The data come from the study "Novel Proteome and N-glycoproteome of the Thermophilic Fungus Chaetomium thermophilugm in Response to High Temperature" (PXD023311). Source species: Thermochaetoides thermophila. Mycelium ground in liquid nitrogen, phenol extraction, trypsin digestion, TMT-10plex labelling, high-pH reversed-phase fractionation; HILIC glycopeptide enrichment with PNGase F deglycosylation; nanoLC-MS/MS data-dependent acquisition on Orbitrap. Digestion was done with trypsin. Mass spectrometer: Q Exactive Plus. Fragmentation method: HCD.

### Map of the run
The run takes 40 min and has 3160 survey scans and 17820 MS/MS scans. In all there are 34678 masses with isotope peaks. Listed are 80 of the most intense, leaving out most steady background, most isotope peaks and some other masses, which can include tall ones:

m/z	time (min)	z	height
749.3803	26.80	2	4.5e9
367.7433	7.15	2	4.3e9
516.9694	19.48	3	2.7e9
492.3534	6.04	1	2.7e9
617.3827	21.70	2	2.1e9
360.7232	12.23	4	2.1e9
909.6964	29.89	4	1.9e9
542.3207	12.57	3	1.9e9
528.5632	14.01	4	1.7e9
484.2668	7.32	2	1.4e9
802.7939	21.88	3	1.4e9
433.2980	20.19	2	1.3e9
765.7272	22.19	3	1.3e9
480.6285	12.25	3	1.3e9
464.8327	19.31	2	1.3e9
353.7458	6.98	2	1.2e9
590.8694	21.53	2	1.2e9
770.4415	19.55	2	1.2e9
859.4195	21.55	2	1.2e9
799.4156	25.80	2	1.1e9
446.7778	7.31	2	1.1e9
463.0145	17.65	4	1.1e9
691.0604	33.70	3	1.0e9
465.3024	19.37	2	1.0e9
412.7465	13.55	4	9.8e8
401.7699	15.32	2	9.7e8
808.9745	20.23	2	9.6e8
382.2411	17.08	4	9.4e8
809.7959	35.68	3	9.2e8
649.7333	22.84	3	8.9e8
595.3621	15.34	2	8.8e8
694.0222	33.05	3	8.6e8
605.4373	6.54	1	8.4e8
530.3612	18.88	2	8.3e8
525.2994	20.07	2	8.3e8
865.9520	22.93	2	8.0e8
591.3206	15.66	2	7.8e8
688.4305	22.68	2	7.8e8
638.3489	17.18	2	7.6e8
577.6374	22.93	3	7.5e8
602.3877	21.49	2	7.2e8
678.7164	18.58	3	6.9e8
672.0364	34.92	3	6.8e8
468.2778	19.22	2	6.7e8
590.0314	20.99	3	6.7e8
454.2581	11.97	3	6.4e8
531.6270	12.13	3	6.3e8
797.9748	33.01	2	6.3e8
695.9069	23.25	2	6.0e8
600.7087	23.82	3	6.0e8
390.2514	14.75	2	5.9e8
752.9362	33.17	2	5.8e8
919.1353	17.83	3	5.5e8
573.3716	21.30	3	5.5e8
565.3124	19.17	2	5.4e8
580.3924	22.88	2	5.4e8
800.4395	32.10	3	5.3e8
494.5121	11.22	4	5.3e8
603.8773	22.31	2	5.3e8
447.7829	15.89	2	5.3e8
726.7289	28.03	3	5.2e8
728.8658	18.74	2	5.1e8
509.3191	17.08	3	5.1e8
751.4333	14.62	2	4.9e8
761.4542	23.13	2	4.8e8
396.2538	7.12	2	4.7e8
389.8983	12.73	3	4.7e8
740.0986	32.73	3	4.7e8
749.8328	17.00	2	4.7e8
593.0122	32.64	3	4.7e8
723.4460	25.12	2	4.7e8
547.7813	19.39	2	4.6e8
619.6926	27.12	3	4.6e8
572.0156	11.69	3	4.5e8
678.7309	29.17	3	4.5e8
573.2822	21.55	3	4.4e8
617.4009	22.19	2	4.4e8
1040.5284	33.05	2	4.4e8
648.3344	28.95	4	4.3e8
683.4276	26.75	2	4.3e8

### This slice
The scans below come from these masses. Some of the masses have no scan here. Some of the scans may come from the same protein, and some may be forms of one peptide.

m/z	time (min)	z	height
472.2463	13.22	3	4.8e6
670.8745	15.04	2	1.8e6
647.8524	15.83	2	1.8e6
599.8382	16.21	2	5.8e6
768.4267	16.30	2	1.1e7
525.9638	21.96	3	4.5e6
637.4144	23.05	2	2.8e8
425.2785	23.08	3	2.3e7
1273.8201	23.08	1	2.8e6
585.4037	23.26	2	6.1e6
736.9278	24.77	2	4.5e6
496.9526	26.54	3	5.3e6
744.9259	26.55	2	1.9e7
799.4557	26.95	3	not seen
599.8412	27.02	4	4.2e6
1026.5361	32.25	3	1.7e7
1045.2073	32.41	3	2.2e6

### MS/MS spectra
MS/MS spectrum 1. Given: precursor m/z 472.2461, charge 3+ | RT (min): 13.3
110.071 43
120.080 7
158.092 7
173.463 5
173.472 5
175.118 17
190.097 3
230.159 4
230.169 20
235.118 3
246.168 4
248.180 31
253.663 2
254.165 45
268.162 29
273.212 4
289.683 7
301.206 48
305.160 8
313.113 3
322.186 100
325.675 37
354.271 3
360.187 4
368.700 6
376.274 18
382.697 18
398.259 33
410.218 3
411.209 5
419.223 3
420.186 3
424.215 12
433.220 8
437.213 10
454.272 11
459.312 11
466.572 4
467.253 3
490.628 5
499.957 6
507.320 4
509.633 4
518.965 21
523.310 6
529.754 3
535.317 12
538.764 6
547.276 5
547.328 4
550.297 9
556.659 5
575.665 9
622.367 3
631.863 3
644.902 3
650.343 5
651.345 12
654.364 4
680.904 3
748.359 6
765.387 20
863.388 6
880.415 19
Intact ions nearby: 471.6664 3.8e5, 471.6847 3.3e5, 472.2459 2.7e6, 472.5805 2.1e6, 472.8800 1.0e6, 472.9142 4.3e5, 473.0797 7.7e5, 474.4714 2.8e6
Hits:
1. (+229.16)-APHDNTIDFR, 99%
From: mRNA-capping enzyme subunit alpha (CTHT_0023020, G0S4P1, Chaetomium thermophilum)
Assignments:
175.118 → y1
322.186 → y2
437.213 → y3
550.297 → y4
651.345 → y5
765.387 → y6
880.415 → y7
301.206 → b1
398.259 → b2
535.317 → b3
268.162 → b3²⁺
650.343 → b4
325.675 → b4²⁺
382.697 → b5²⁺
433.220 → b6²⁺
547.276 → b8²⁺
158.092 → y1-NH3
305.160 → y2-NH3
420.186 → y3-NH3
748.359 → y6-NH3
863.388 → y7-NH3
424.215 → b6-H2O²⁺
538.764 → b8-NH3²⁺
273.212 → a1
507.320 → a3
466.572 → parent-NH3³⁺
235.118 → PH internal
110.071 → immonium H
120.080 → immonium F
230.169 → intact tag

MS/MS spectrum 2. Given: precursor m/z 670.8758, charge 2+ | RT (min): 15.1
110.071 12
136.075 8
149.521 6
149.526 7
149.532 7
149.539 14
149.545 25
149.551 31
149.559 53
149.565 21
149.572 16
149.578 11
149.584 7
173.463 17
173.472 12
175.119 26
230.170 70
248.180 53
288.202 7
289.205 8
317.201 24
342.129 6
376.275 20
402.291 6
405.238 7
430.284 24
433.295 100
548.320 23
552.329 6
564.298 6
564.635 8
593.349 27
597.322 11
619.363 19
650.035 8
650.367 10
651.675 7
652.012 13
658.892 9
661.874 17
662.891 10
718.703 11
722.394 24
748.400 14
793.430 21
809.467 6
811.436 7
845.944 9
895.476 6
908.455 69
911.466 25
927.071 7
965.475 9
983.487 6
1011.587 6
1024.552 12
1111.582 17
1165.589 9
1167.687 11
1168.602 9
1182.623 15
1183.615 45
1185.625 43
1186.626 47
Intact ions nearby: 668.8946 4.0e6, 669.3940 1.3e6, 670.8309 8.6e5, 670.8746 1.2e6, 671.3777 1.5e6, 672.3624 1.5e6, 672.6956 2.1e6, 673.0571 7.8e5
Hits:
1. (+229.16)-SIYEADGK(+229.16), 99%
From: ATP citrate synthase (CTHT_0015970, G0S248, Chaetomium thermophilum)
Assignments:
376.275 → y1
433.295 → y2
548.320 → y3
619.363 → y4
748.400 → y5
911.466 → y6
1024.552 → y7
317.201 → b1
430.284 → b2
593.349 → b3
722.394 → b4
793.430 → b5
908.455 → b6
965.475 → b7
289.205 → a1
402.291 → a2
661.874 → parent-H2O²⁺
136.075 → immonium Y
230.170 → intact tag

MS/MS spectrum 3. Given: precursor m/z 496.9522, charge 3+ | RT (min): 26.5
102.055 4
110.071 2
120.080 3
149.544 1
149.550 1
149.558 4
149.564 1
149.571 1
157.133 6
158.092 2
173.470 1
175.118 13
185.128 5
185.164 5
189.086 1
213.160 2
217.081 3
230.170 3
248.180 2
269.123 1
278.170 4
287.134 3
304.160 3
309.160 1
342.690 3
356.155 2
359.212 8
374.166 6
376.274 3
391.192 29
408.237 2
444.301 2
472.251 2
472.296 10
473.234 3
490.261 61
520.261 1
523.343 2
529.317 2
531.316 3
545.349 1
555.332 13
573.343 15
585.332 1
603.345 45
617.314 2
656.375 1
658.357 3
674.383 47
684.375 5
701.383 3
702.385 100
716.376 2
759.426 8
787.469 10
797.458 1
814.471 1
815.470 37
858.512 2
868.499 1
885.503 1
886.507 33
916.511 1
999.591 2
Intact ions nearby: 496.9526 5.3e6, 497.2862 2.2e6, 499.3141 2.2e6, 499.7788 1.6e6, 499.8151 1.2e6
Hits:
1. (+229.16)-ELTELAIVSER, 99%
From: Galactokinase (CTHT_0031320, G0S4K4, Chaetomium thermophilum)
Assignments:
175.118 → y1
304.160 → y2
391.192 → y3
490.261 → y4
603.345 → y5
674.383 → y6
787.469 → y7
916.511 → y8
359.212 → b1
472.296 → b2
573.343 → b3
702.385 → b4
815.470 → b5
886.507 → b6
999.591 → b7
158.092 → y1-NH3
287.134 → y2-NH3
374.166 → y3-NH3
472.251 → y4-H2O
473.234 → y4-NH3
585.332 → y5-H2O
656.375 → y6-H2O
555.332 → b3-H2O
684.375 → b4-H2O
797.458 → b5-H2O
868.499 → b6-H2O
444.301 → a2
545.349 → a3
858.512 → a6
157.133 → LA-CO internal
185.128 → LA internal
185.164 → IV-CO internal
189.086 → SE-CO internal
213.160 → IV internal
217.081 → SE internal
102.055 → immonium E
230.170 → intact tag

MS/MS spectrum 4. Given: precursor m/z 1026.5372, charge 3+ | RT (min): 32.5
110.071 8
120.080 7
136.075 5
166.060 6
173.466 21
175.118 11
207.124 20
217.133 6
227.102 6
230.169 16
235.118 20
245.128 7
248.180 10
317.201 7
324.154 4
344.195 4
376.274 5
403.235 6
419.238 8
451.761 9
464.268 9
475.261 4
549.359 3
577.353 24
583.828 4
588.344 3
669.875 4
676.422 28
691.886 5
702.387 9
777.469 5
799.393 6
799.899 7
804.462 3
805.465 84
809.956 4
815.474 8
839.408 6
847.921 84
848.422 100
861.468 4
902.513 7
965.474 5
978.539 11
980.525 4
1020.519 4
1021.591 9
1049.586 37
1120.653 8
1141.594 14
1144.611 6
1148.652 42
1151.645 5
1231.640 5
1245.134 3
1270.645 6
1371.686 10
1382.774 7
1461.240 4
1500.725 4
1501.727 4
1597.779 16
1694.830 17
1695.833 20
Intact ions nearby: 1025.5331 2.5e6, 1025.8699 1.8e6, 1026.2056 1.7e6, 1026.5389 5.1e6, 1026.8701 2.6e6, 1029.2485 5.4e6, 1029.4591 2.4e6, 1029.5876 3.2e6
Hits:
1. (+229.16)-SFLVEPFVPHPPETEYYININSVR at M+1, 99%
From: ATP citrate synthase (CTHT_0015970, G0S248, Chaetomium thermophilum)
Assignments:
175.118 → y1
475.261 → y4
588.344 → y5
702.387 → y6
815.474 → y7
978.539 → y8
1141.594 → y9
1270.645 → y10
1371.686 → y11
1500.725 → y12
1597.779 → y13
799.393 → y13²⁺
1694.830 → y14
847.921 → y14²⁺
317.201 → b1
464.268 → b2
577.353 → b3
676.422 → b4
805.465 → b5
902.513 → b6
1049.586 → b7
1148.652 → b8
1382.774 → b10
691.886 → b10²⁺
1245.134 → b19²⁺
344.195 → y3-NH3
839.408 → y14-NH3²⁺
549.359 → a3
777.469 → a5
1021.591 → a7
1120.653 → a8
1020.519 → parent-NH3³⁺
207.124 → PH-CO internal
217.133 → PF-CO internal
227.102 → EP internal
235.118 → PH internal
245.128 → PF internal
324.154 → PPE internal
110.071 → immonium H
120.080 → immonium F
136.075 → immonium Y
230.169 → intact tag
799.899 → y13²⁺ 13C
848.422 → y14²⁺ 13C
1501.727 → y12 13C
1695.833 → y14 13C

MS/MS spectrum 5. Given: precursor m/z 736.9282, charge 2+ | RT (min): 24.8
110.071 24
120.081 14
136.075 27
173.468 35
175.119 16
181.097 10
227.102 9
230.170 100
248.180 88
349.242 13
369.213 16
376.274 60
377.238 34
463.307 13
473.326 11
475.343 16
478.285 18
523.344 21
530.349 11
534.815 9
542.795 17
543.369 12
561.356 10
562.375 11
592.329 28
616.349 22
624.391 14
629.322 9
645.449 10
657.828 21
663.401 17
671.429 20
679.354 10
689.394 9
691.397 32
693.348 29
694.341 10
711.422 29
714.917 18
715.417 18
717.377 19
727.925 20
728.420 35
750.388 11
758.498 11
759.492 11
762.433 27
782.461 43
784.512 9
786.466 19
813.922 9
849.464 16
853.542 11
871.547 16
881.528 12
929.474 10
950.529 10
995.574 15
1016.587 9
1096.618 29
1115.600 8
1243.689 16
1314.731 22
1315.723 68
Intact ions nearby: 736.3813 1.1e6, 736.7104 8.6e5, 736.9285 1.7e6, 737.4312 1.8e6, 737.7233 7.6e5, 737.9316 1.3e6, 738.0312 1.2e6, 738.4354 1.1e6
Hits:
1. (+229.16)-FTNVASTFK(+229.16), 99%
From: ATP citrate synthase (CTHT_0015970, G0S248, Chaetomium thermophilum)
Assignments:
376.274 → y1
523.344 → y2
624.391 → y3
711.422 → y4
782.461 → y5
881.528 → y6
995.574 → y7
1096.618 → y8
377.238 → b1
478.285 → b2
592.329 → b3
691.397 → b4
762.433 → b5
849.464 → b6
349.242 → a1
663.401 → a4
727.925 → parent-H2O²⁺
728.420 → parent-NH3²⁺
120.081 → immonium F
230.170 → intact tag

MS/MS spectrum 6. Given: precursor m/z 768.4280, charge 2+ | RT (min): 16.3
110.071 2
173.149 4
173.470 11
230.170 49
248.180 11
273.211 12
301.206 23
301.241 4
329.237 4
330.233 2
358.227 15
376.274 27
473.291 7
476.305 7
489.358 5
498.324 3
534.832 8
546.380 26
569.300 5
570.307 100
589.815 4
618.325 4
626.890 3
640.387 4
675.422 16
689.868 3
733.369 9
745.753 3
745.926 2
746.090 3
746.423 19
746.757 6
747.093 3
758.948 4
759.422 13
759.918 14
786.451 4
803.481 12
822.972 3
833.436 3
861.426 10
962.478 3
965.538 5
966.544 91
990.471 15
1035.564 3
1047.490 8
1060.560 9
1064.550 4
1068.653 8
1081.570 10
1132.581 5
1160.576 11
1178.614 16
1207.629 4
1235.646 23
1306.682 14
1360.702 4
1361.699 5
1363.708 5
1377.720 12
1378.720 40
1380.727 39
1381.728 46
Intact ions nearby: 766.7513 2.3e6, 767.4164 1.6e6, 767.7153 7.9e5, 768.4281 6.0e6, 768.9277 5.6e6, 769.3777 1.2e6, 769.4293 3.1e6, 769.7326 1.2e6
Hits:
1. (+229.16)-AGPN(+0.98)YQEGLK(+229.16), 99%
From: ATP citrate synthase (CTHT_0015970, G0S248, Chaetomium thermophilum)
Assignments:
376.274 → y1
489.358 → y2
546.380 → y3
675.422 → y4
803.481 → y5
966.544 → y6
1081.570 → y7
1178.614 → y8
589.815 → y8²⁺
1235.646 → y9
618.325 → y9²⁺
301.206 → b1
358.227 → b2
570.307 → b4
733.369 → b5
861.426 → b6
990.471 → b7
1047.490 → b8
1160.576 → b9
786.451 → y5-NH3
1064.550 → y7-NH3
273.211 → a1
330.233 → a2
833.436 → a6
962.478 → a7
1132.581 → a9
759.422 → parent-H2O²⁺
759.918 → parent-NH3²⁺
230.170 → intact tag

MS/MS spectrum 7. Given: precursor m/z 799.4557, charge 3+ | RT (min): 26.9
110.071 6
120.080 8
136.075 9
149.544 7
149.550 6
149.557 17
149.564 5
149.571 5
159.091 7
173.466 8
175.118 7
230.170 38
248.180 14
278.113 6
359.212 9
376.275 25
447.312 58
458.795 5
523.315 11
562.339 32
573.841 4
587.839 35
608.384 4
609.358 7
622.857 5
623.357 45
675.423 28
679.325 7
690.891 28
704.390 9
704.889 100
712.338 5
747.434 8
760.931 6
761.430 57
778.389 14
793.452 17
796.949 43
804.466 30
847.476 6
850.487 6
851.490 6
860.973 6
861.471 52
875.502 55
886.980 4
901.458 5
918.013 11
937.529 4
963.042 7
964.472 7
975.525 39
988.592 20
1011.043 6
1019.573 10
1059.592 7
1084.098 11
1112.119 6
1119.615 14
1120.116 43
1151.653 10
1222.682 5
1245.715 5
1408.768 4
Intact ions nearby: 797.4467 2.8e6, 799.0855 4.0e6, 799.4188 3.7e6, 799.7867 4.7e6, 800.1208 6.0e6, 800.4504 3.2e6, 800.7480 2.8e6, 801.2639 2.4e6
Hits:
1. (+229.16)-ELSK(+229.16)EEAYIAELDAK(+229.16), 99%
From: ATP citrate synthase (CTHT_0015970, G0S248, Chaetomium thermophilum)
Assignments:
376.275 → y1
447.312 → y2
562.339 → y3
675.423 → y4
804.466 → y5
875.502 → y6
988.592 → y7
1151.653 → y8
1222.682 → y9
963.042 → y13²⁺
1019.573 → y14²⁺
359.212 → b1
458.795 → b4²⁺
523.315 → b5²⁺
587.839 → b6²⁺
1245.715 → b7
623.357 → b7²⁺
1408.768 → b8
704.889 → b8²⁺
761.430 → b9²⁺
796.949 → b10²⁺
861.471 → b11²⁺
918.013 → b12²⁺
975.525 → b13²⁺
1011.043 → b14²⁺
793.452 → parent-H2O³⁺
136.075 → immonium Y
230.170 → intact tag

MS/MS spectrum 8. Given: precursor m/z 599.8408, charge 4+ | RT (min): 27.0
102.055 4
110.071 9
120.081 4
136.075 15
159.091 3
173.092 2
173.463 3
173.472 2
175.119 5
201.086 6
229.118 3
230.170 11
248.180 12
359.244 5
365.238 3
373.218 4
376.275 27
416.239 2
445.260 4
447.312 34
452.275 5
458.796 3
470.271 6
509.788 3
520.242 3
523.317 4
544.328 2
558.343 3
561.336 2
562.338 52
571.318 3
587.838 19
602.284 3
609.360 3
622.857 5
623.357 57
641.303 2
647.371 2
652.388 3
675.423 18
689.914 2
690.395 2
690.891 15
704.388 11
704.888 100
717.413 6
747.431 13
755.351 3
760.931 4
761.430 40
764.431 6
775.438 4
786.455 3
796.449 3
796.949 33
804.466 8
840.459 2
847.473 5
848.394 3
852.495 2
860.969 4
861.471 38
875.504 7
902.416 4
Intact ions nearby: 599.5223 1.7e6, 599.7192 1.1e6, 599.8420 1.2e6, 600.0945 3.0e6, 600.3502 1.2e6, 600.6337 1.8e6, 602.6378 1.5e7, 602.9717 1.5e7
The same neutral mass as scan 7, at another charge and at about the same time. Recurring here: that scan's b10²⁺, b11²⁺, y1, y2, y3, y4, y5 and y6.
Hits:
1. (+229.16)-ELSK(+229.16)EEAYIAELDAK(+229.16), 99%
From: ATP citrate synthase (CTHT_0015970, G0S248, Chaetomium thermophilum)
Assignments:
376.275 → y1
447.312 → y2
562.338 → y3
675.423 → y4
804.466 → y5
875.504 → y6
458.796 → b4²⁺
523.317 → b5²⁺
587.838 → b6²⁺
623.357 → b7²⁺
704.888 → b8²⁺
761.430 → b9²⁺
796.949 → b10²⁺
861.471 → b11²⁺
544.328 → y3-H2O
786.455 → y5-H2O
173.092 → EA-CO internal
201.086 → EA internal
229.118 → LD internal
102.055 → immonium E
136.075 → immonium Y
230.170 → intact tag

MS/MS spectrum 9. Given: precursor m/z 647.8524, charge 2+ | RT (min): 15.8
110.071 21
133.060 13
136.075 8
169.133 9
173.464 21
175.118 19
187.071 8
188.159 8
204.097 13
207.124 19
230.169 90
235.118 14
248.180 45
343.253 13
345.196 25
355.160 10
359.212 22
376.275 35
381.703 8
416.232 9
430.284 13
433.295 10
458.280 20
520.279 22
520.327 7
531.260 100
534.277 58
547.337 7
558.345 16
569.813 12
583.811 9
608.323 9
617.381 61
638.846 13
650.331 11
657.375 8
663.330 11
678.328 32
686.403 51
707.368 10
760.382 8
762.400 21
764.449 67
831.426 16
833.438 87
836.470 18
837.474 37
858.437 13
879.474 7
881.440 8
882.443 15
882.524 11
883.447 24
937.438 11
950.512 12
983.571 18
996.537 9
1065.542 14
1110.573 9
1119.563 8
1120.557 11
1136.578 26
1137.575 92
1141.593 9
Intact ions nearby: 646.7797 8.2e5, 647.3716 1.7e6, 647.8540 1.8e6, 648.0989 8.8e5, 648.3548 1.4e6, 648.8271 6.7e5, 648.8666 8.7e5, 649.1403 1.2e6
Hits:
1. (+229.16)-DADFPSGK(+229.16), 99%
From: Uncharacterized protein (CTHT_0009310, G0S0A3, Chaetomium thermophilum)
Assignments:
376.275 → y1
433.295 → y2
520.327 → y3
617.381 → y4
764.449 → y5
879.474 → y6
950.512 → y7
345.196 → b1
416.232 → b2
531.260 → b3
678.328 → b4
650.331 → a4
638.846 → parent-H2O²⁺
230.169 → intact tag

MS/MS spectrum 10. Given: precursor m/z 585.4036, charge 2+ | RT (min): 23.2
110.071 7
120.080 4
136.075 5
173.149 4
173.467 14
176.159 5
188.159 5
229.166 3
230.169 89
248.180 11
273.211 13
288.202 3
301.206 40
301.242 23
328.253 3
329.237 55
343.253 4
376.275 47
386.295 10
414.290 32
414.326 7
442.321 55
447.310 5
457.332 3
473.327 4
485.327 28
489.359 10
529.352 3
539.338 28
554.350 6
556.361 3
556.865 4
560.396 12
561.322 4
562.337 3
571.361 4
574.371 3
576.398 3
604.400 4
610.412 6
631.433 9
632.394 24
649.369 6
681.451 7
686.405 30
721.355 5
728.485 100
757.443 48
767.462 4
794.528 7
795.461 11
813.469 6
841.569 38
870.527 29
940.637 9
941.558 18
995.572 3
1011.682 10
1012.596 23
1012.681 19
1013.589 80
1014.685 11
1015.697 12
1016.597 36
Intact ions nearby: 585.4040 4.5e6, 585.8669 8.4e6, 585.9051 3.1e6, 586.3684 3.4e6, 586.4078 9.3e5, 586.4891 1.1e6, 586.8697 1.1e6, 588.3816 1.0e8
Hits:
1. (+229.16)-VLPAALK(+229.16), 99%
From: Uncharacterized protein (CTHT_0026480, G0S6J9, Chaetomium thermophilum)
Assignments:
376.275 → y1
489.359 → y2
560.396 → y3
631.433 → y4
728.485 → y5
841.569 → y6
329.237 → b1
442.321 → b2
610.412 → b4
681.451 → b5
794.528 → b6
301.242 → a1
414.326 → a2
576.398 → parent-H2O²⁺
230.169 → intact tag

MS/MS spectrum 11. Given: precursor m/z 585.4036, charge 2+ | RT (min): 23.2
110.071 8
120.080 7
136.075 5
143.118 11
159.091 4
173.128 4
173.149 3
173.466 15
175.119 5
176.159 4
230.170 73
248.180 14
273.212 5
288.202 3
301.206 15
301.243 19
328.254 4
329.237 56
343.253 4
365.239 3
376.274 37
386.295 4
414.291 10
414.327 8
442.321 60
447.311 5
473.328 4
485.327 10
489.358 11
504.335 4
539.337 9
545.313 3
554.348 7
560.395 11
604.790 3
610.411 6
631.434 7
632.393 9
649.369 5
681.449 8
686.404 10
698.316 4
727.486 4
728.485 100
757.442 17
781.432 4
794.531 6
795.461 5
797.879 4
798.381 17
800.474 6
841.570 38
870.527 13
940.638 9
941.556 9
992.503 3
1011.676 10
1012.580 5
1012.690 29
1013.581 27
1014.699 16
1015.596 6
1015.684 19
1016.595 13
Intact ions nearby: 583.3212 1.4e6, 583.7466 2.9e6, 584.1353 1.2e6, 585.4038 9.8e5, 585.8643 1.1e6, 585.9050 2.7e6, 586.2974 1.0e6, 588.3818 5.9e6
Same precursor as scan 10 and at about the same time. Shared peaks include scan 10's b5, b6, y1, y2, y3, y4, y5 and y6.
Hits:
1. (+229.16)-VLPAALK(+229.16), 99%
From: Uncharacterized protein (CTHT_0026480, G0S6J9, Chaetomium thermophilum)
Assignments:
376.274 → y1
489.358 → y2
560.395 → y3
631.434 → y4
728.485 → y5
841.570 → y6
329.237 → b1
442.321 → b2
610.411 → b4
681.449 → b5
794.531 → b6
301.243 → a1
414.327 → a2
230.170 → intact tag

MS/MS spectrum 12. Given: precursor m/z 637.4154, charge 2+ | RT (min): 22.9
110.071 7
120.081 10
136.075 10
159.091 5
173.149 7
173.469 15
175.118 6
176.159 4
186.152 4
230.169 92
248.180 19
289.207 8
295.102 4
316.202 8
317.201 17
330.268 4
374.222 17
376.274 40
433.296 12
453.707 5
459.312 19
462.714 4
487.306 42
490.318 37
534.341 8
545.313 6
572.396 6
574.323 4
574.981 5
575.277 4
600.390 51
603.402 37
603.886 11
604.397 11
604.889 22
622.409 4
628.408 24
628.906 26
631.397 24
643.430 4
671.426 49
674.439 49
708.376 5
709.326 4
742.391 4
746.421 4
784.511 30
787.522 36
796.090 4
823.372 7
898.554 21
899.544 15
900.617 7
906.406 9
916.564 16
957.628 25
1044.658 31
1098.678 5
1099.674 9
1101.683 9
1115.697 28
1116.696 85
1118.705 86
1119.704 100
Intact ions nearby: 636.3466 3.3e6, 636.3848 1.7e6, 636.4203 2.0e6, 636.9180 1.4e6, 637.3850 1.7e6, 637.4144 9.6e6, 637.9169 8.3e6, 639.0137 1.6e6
Hits:
1. (+229.16)-SGLLALNK(+229.16), 99%
From: ATP citrate synthase (CTHT_0015970, G0S248, Chaetomium thermophilum)
Assignments:
376.274 → y1
490.318 → y2
603.402 → y3
674.439 → y4
787.522 → y5
957.628 → y7
317.201 → b1
374.222 → b2
487.306 → b3
600.390 → b4
671.426 → b5
784.511 → b6
898.554 → b7
289.207 → a1
459.312 → a3
572.396 → a4
643.430 → a5
628.408 → parent-H2O²⁺
628.906 → parent-NH3²⁺
230.169 → intact tag

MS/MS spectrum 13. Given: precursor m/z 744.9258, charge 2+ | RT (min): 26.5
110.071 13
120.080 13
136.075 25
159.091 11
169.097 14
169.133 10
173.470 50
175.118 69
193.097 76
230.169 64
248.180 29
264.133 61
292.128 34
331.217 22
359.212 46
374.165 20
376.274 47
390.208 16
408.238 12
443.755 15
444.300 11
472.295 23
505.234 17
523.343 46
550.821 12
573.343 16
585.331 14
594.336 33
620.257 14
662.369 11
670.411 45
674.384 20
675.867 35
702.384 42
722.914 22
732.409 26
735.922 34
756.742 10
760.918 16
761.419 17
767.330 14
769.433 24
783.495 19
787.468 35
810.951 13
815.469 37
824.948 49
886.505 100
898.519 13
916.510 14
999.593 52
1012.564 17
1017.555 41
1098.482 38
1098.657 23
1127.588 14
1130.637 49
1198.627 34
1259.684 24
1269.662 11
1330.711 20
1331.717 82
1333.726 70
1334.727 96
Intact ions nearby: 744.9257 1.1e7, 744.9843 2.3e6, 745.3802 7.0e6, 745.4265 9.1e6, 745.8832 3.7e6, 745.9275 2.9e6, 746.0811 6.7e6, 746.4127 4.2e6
Same neutral mass as scan 3, in a different charge state and at about the same time. The peaks in common include that scan's b4, b5, b6, b7, y1, y6, y7 and y8.
Hits:
1. (+229.16)-ELTELAIVSER, 99%
From: Galactokinase (CTHT_0031320, G0S4K4, Chaetomium thermophilum)
Assignments:
175.118 → y1
674.384 → y6
787.468 → y7
916.510 → y8
1017.555 → y9
1130.637 → y10
359.212 → b1
472.295 → b2
573.343 → b3
702.384 → b4
815.469 → b5
886.505 → b6
999.593 → b7
1098.657 → b8
374.165 → y3-NH3
585.331 → y5-H2O
331.217 → a1
444.300 → a2
735.922 → parent-H2O²⁺
230.169 → intact tag

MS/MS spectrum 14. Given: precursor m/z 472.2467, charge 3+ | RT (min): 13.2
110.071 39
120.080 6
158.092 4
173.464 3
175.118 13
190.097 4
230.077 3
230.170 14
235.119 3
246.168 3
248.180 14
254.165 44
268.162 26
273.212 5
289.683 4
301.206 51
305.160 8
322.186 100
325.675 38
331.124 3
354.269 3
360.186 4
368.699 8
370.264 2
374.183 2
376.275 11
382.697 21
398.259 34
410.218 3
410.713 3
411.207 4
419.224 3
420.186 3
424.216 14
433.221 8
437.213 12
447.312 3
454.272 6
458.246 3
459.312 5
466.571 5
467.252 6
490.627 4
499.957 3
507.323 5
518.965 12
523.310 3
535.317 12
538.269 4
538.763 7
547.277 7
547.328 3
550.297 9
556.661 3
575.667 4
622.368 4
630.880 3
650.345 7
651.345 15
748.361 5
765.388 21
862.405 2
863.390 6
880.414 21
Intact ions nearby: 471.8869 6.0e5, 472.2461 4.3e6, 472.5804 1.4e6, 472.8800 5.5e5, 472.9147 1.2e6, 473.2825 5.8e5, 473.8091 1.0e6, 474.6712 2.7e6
The same precursor as scan 1 and at about the same time. Shared peaks include scan 1's b8²⁺, y1, y2, y3, y4, y5, y6 and y7.
Hits:
1. (+229.16)-APHDNTIDFR, 99%
From: mRNA-capping enzyme subunit alpha (CTHT_0023020, G0S4P1, Chaetomium thermophilum)
Assignments:
175.118 → y1
322.186 → y2
437.213 → y3
550.297 → y4
651.345 → y5
765.388 → y6
880.414 → y7
301.206 → b1
398.259 → b2
535.317 → b3
268.162 → b3²⁺
650.345 → b4
325.675 → b4²⁺
382.697 → b5²⁺
433.221 → b6²⁺
547.277 → b8²⁺
158.092 → y1-NH3
305.160 → y2-NH3
420.186 → y3-NH3
748.361 → y6-NH3
862.405 → y7-H2O
863.390 → y7-NH3
374.183 → b5-NH3²⁺
424.216 → b6-H2O²⁺
538.269 → b8-H2O²⁺
538.763 → b8-NH3²⁺
273.212 → a1
370.264 → a2
507.323 → a3
466.571 → parent-NH3³⁺
230.077 → DN internal
235.119 → PH internal
331.124 → DNT internal
110.071 → immonium H
120.080 → immonium F
230.170 → intact tag

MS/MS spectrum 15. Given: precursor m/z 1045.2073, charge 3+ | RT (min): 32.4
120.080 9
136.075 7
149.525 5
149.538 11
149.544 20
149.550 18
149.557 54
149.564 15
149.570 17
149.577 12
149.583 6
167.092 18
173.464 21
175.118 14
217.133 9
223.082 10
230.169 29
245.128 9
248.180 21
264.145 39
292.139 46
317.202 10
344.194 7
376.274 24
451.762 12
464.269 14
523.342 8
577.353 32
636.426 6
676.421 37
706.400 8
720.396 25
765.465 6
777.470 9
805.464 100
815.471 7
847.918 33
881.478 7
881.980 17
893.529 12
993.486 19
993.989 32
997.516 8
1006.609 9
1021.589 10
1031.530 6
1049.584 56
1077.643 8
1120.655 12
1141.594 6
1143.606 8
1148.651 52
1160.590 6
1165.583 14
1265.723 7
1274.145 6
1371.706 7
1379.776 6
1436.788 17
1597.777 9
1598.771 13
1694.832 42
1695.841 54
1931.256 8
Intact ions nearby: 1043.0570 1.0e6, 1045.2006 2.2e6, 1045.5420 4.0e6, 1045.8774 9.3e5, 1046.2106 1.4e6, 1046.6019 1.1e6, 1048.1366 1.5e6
Hits:
1. (+229.16)-SFLVEPFVPH(+57.02)PPETEYYININSVR, 75%
From: ATP citrate synthase (CTHT_0015970, G0S248, Chaetomium thermophilum), if the peptide is right
Assignments:
175.118 → y1
815.471 → y7
1141.594 → y9
1597.777 → y13
1694.832 → y14
847.918 → y14²⁺
993.486 → y16²⁺
317.202 → b1
464.269 → b2
577.353 → b3
676.421 → b4
805.464 → b5
1049.584 → b7
1148.651 → b8
720.396 → b10²⁺
344.194 → y3-NH3
777.470 → a5
1021.589 → a7
1120.655 → a8
217.133 → PF-CO internal
245.128 → PF internal
264.145 → PH(+57.02)-CO internal
292.139 → PH(+57.02) internal
120.080 → immonium F
136.075 → immonium Y
230.169 → intact tag
993.989 → y16²⁺ 13C
1598.771 → y13 13C
1695.841 → y14 13C

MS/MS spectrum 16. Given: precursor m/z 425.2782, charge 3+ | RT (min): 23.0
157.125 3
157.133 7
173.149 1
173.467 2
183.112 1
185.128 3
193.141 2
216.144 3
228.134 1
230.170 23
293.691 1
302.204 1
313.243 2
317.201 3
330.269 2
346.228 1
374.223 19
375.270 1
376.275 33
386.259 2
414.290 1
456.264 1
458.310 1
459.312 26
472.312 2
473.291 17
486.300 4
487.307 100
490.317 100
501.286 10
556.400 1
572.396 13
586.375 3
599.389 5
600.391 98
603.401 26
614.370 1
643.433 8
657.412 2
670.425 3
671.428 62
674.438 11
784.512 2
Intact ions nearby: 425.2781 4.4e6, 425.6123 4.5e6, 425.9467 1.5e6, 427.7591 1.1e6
The same neutral mass as scan 12, in a different charge state and at about the same time. Shared peaks include that scan's b3, b4, b5, b6, y1, y2, y3 and y4.
Hits:
1. (+229.16)-SGLLALNK(+229.16), 99%
From: ATP citrate synthase (CTHT_0015970, G0S248, Chaetomium thermophilum)
Assignments:
376.275 → y1
490.317 → y2
603.401 → y3
302.204 → y3²⁺
674.438 → y4
317.201 → b1
374.223 → b2
487.307 → b3
600.391 → b4
671.428 → b5
784.512 → b6
473.291 → y2-NH3
586.375 → y3-NH3
293.691 → y3-NH3²⁺
657.412 → y4-NH3
346.228 → a2
459.312 → a3
572.396 → a4
643.433 → a5
157.133 → LA-CO internal
185.128 → LA internal
228.134 → LN internal
230.170 → intact tag

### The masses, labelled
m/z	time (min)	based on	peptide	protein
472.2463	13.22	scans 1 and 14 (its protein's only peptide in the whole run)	(+229.16)-APHDNTIDFR	mRNA-capping enzyme subunit alpha (G0S4P1) (rests on one peptide)
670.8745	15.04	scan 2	(+229.16)-SIYEADGK(+229.16)	ATP citrate synthase (G0S248)
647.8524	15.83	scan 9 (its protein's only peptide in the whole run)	(+229.16)-DADFPSGK(+229.16)	Uncharacterized protein (G0S0A3) (rests on one peptide)
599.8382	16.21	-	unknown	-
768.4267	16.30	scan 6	(+229.16)-AGPN(+0.98)YQEGLK(+229.16)	ATP citrate synthase (G0S248)
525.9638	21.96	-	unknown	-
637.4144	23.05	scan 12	(+229.16)-SGLLALNK(+229.16)	ATP citrate synthase (G0S248)
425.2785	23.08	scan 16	(+229.16)-SGLLALNK(+229.16)	ATP citrate synthase (G0S248)
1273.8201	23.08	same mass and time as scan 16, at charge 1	(+229.16)-SGLLALNK(+229.16)	ATP citrate synthase (G0S248)
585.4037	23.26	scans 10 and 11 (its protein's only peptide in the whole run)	(+229.16)-VLPAALK(+229.16)	Uncharacterized protein (G0S6J9) (rests on one peptide)
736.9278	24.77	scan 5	(+229.16)-FTNVASTFK(+229.16)	ATP citrate synthase (G0S248)
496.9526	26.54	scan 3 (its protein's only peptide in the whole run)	(+229.16)-ELTELAIVSER	Galactokinase (G0S4K4) (rests on one peptide)
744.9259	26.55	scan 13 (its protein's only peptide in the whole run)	(+229.16)-ELTELAIVSER	Galactokinase (G0S4K4) (rests on one peptide)
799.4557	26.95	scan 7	(+229.16)-ELSK(+229.16)EEAYIAELDAK(+229.16)	ATP citrate synthase (G0S248)
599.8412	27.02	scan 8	(+229.16)-ELSK(+229.16)EEAYIAELDAK(+229.16)	ATP citrate synthase (G0S248)
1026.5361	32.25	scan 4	(+229.16)-SFLVEPFVPHPPETEYYININSVR at M+1	ATP citrate synthase (G0S248)
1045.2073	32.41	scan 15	(+229.16)-SFLVEPFVPH(+57.02)PPETEYYININSVR (uncertain)	ATP citrate synthase (G0S248), if the peptide is right

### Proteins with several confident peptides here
- Scans 2, 4, 5, 6, 7, 8, 12 and 16: 6 peptides of ATP citrate synthase (CTHT_0015970, G0S248, Chaetomium thermophilum). These scans cover residues 5-12, 88-95, 123-146, 299-313, 402-410 and 435-444 of its 489 residues. Scan 15 may belong here too.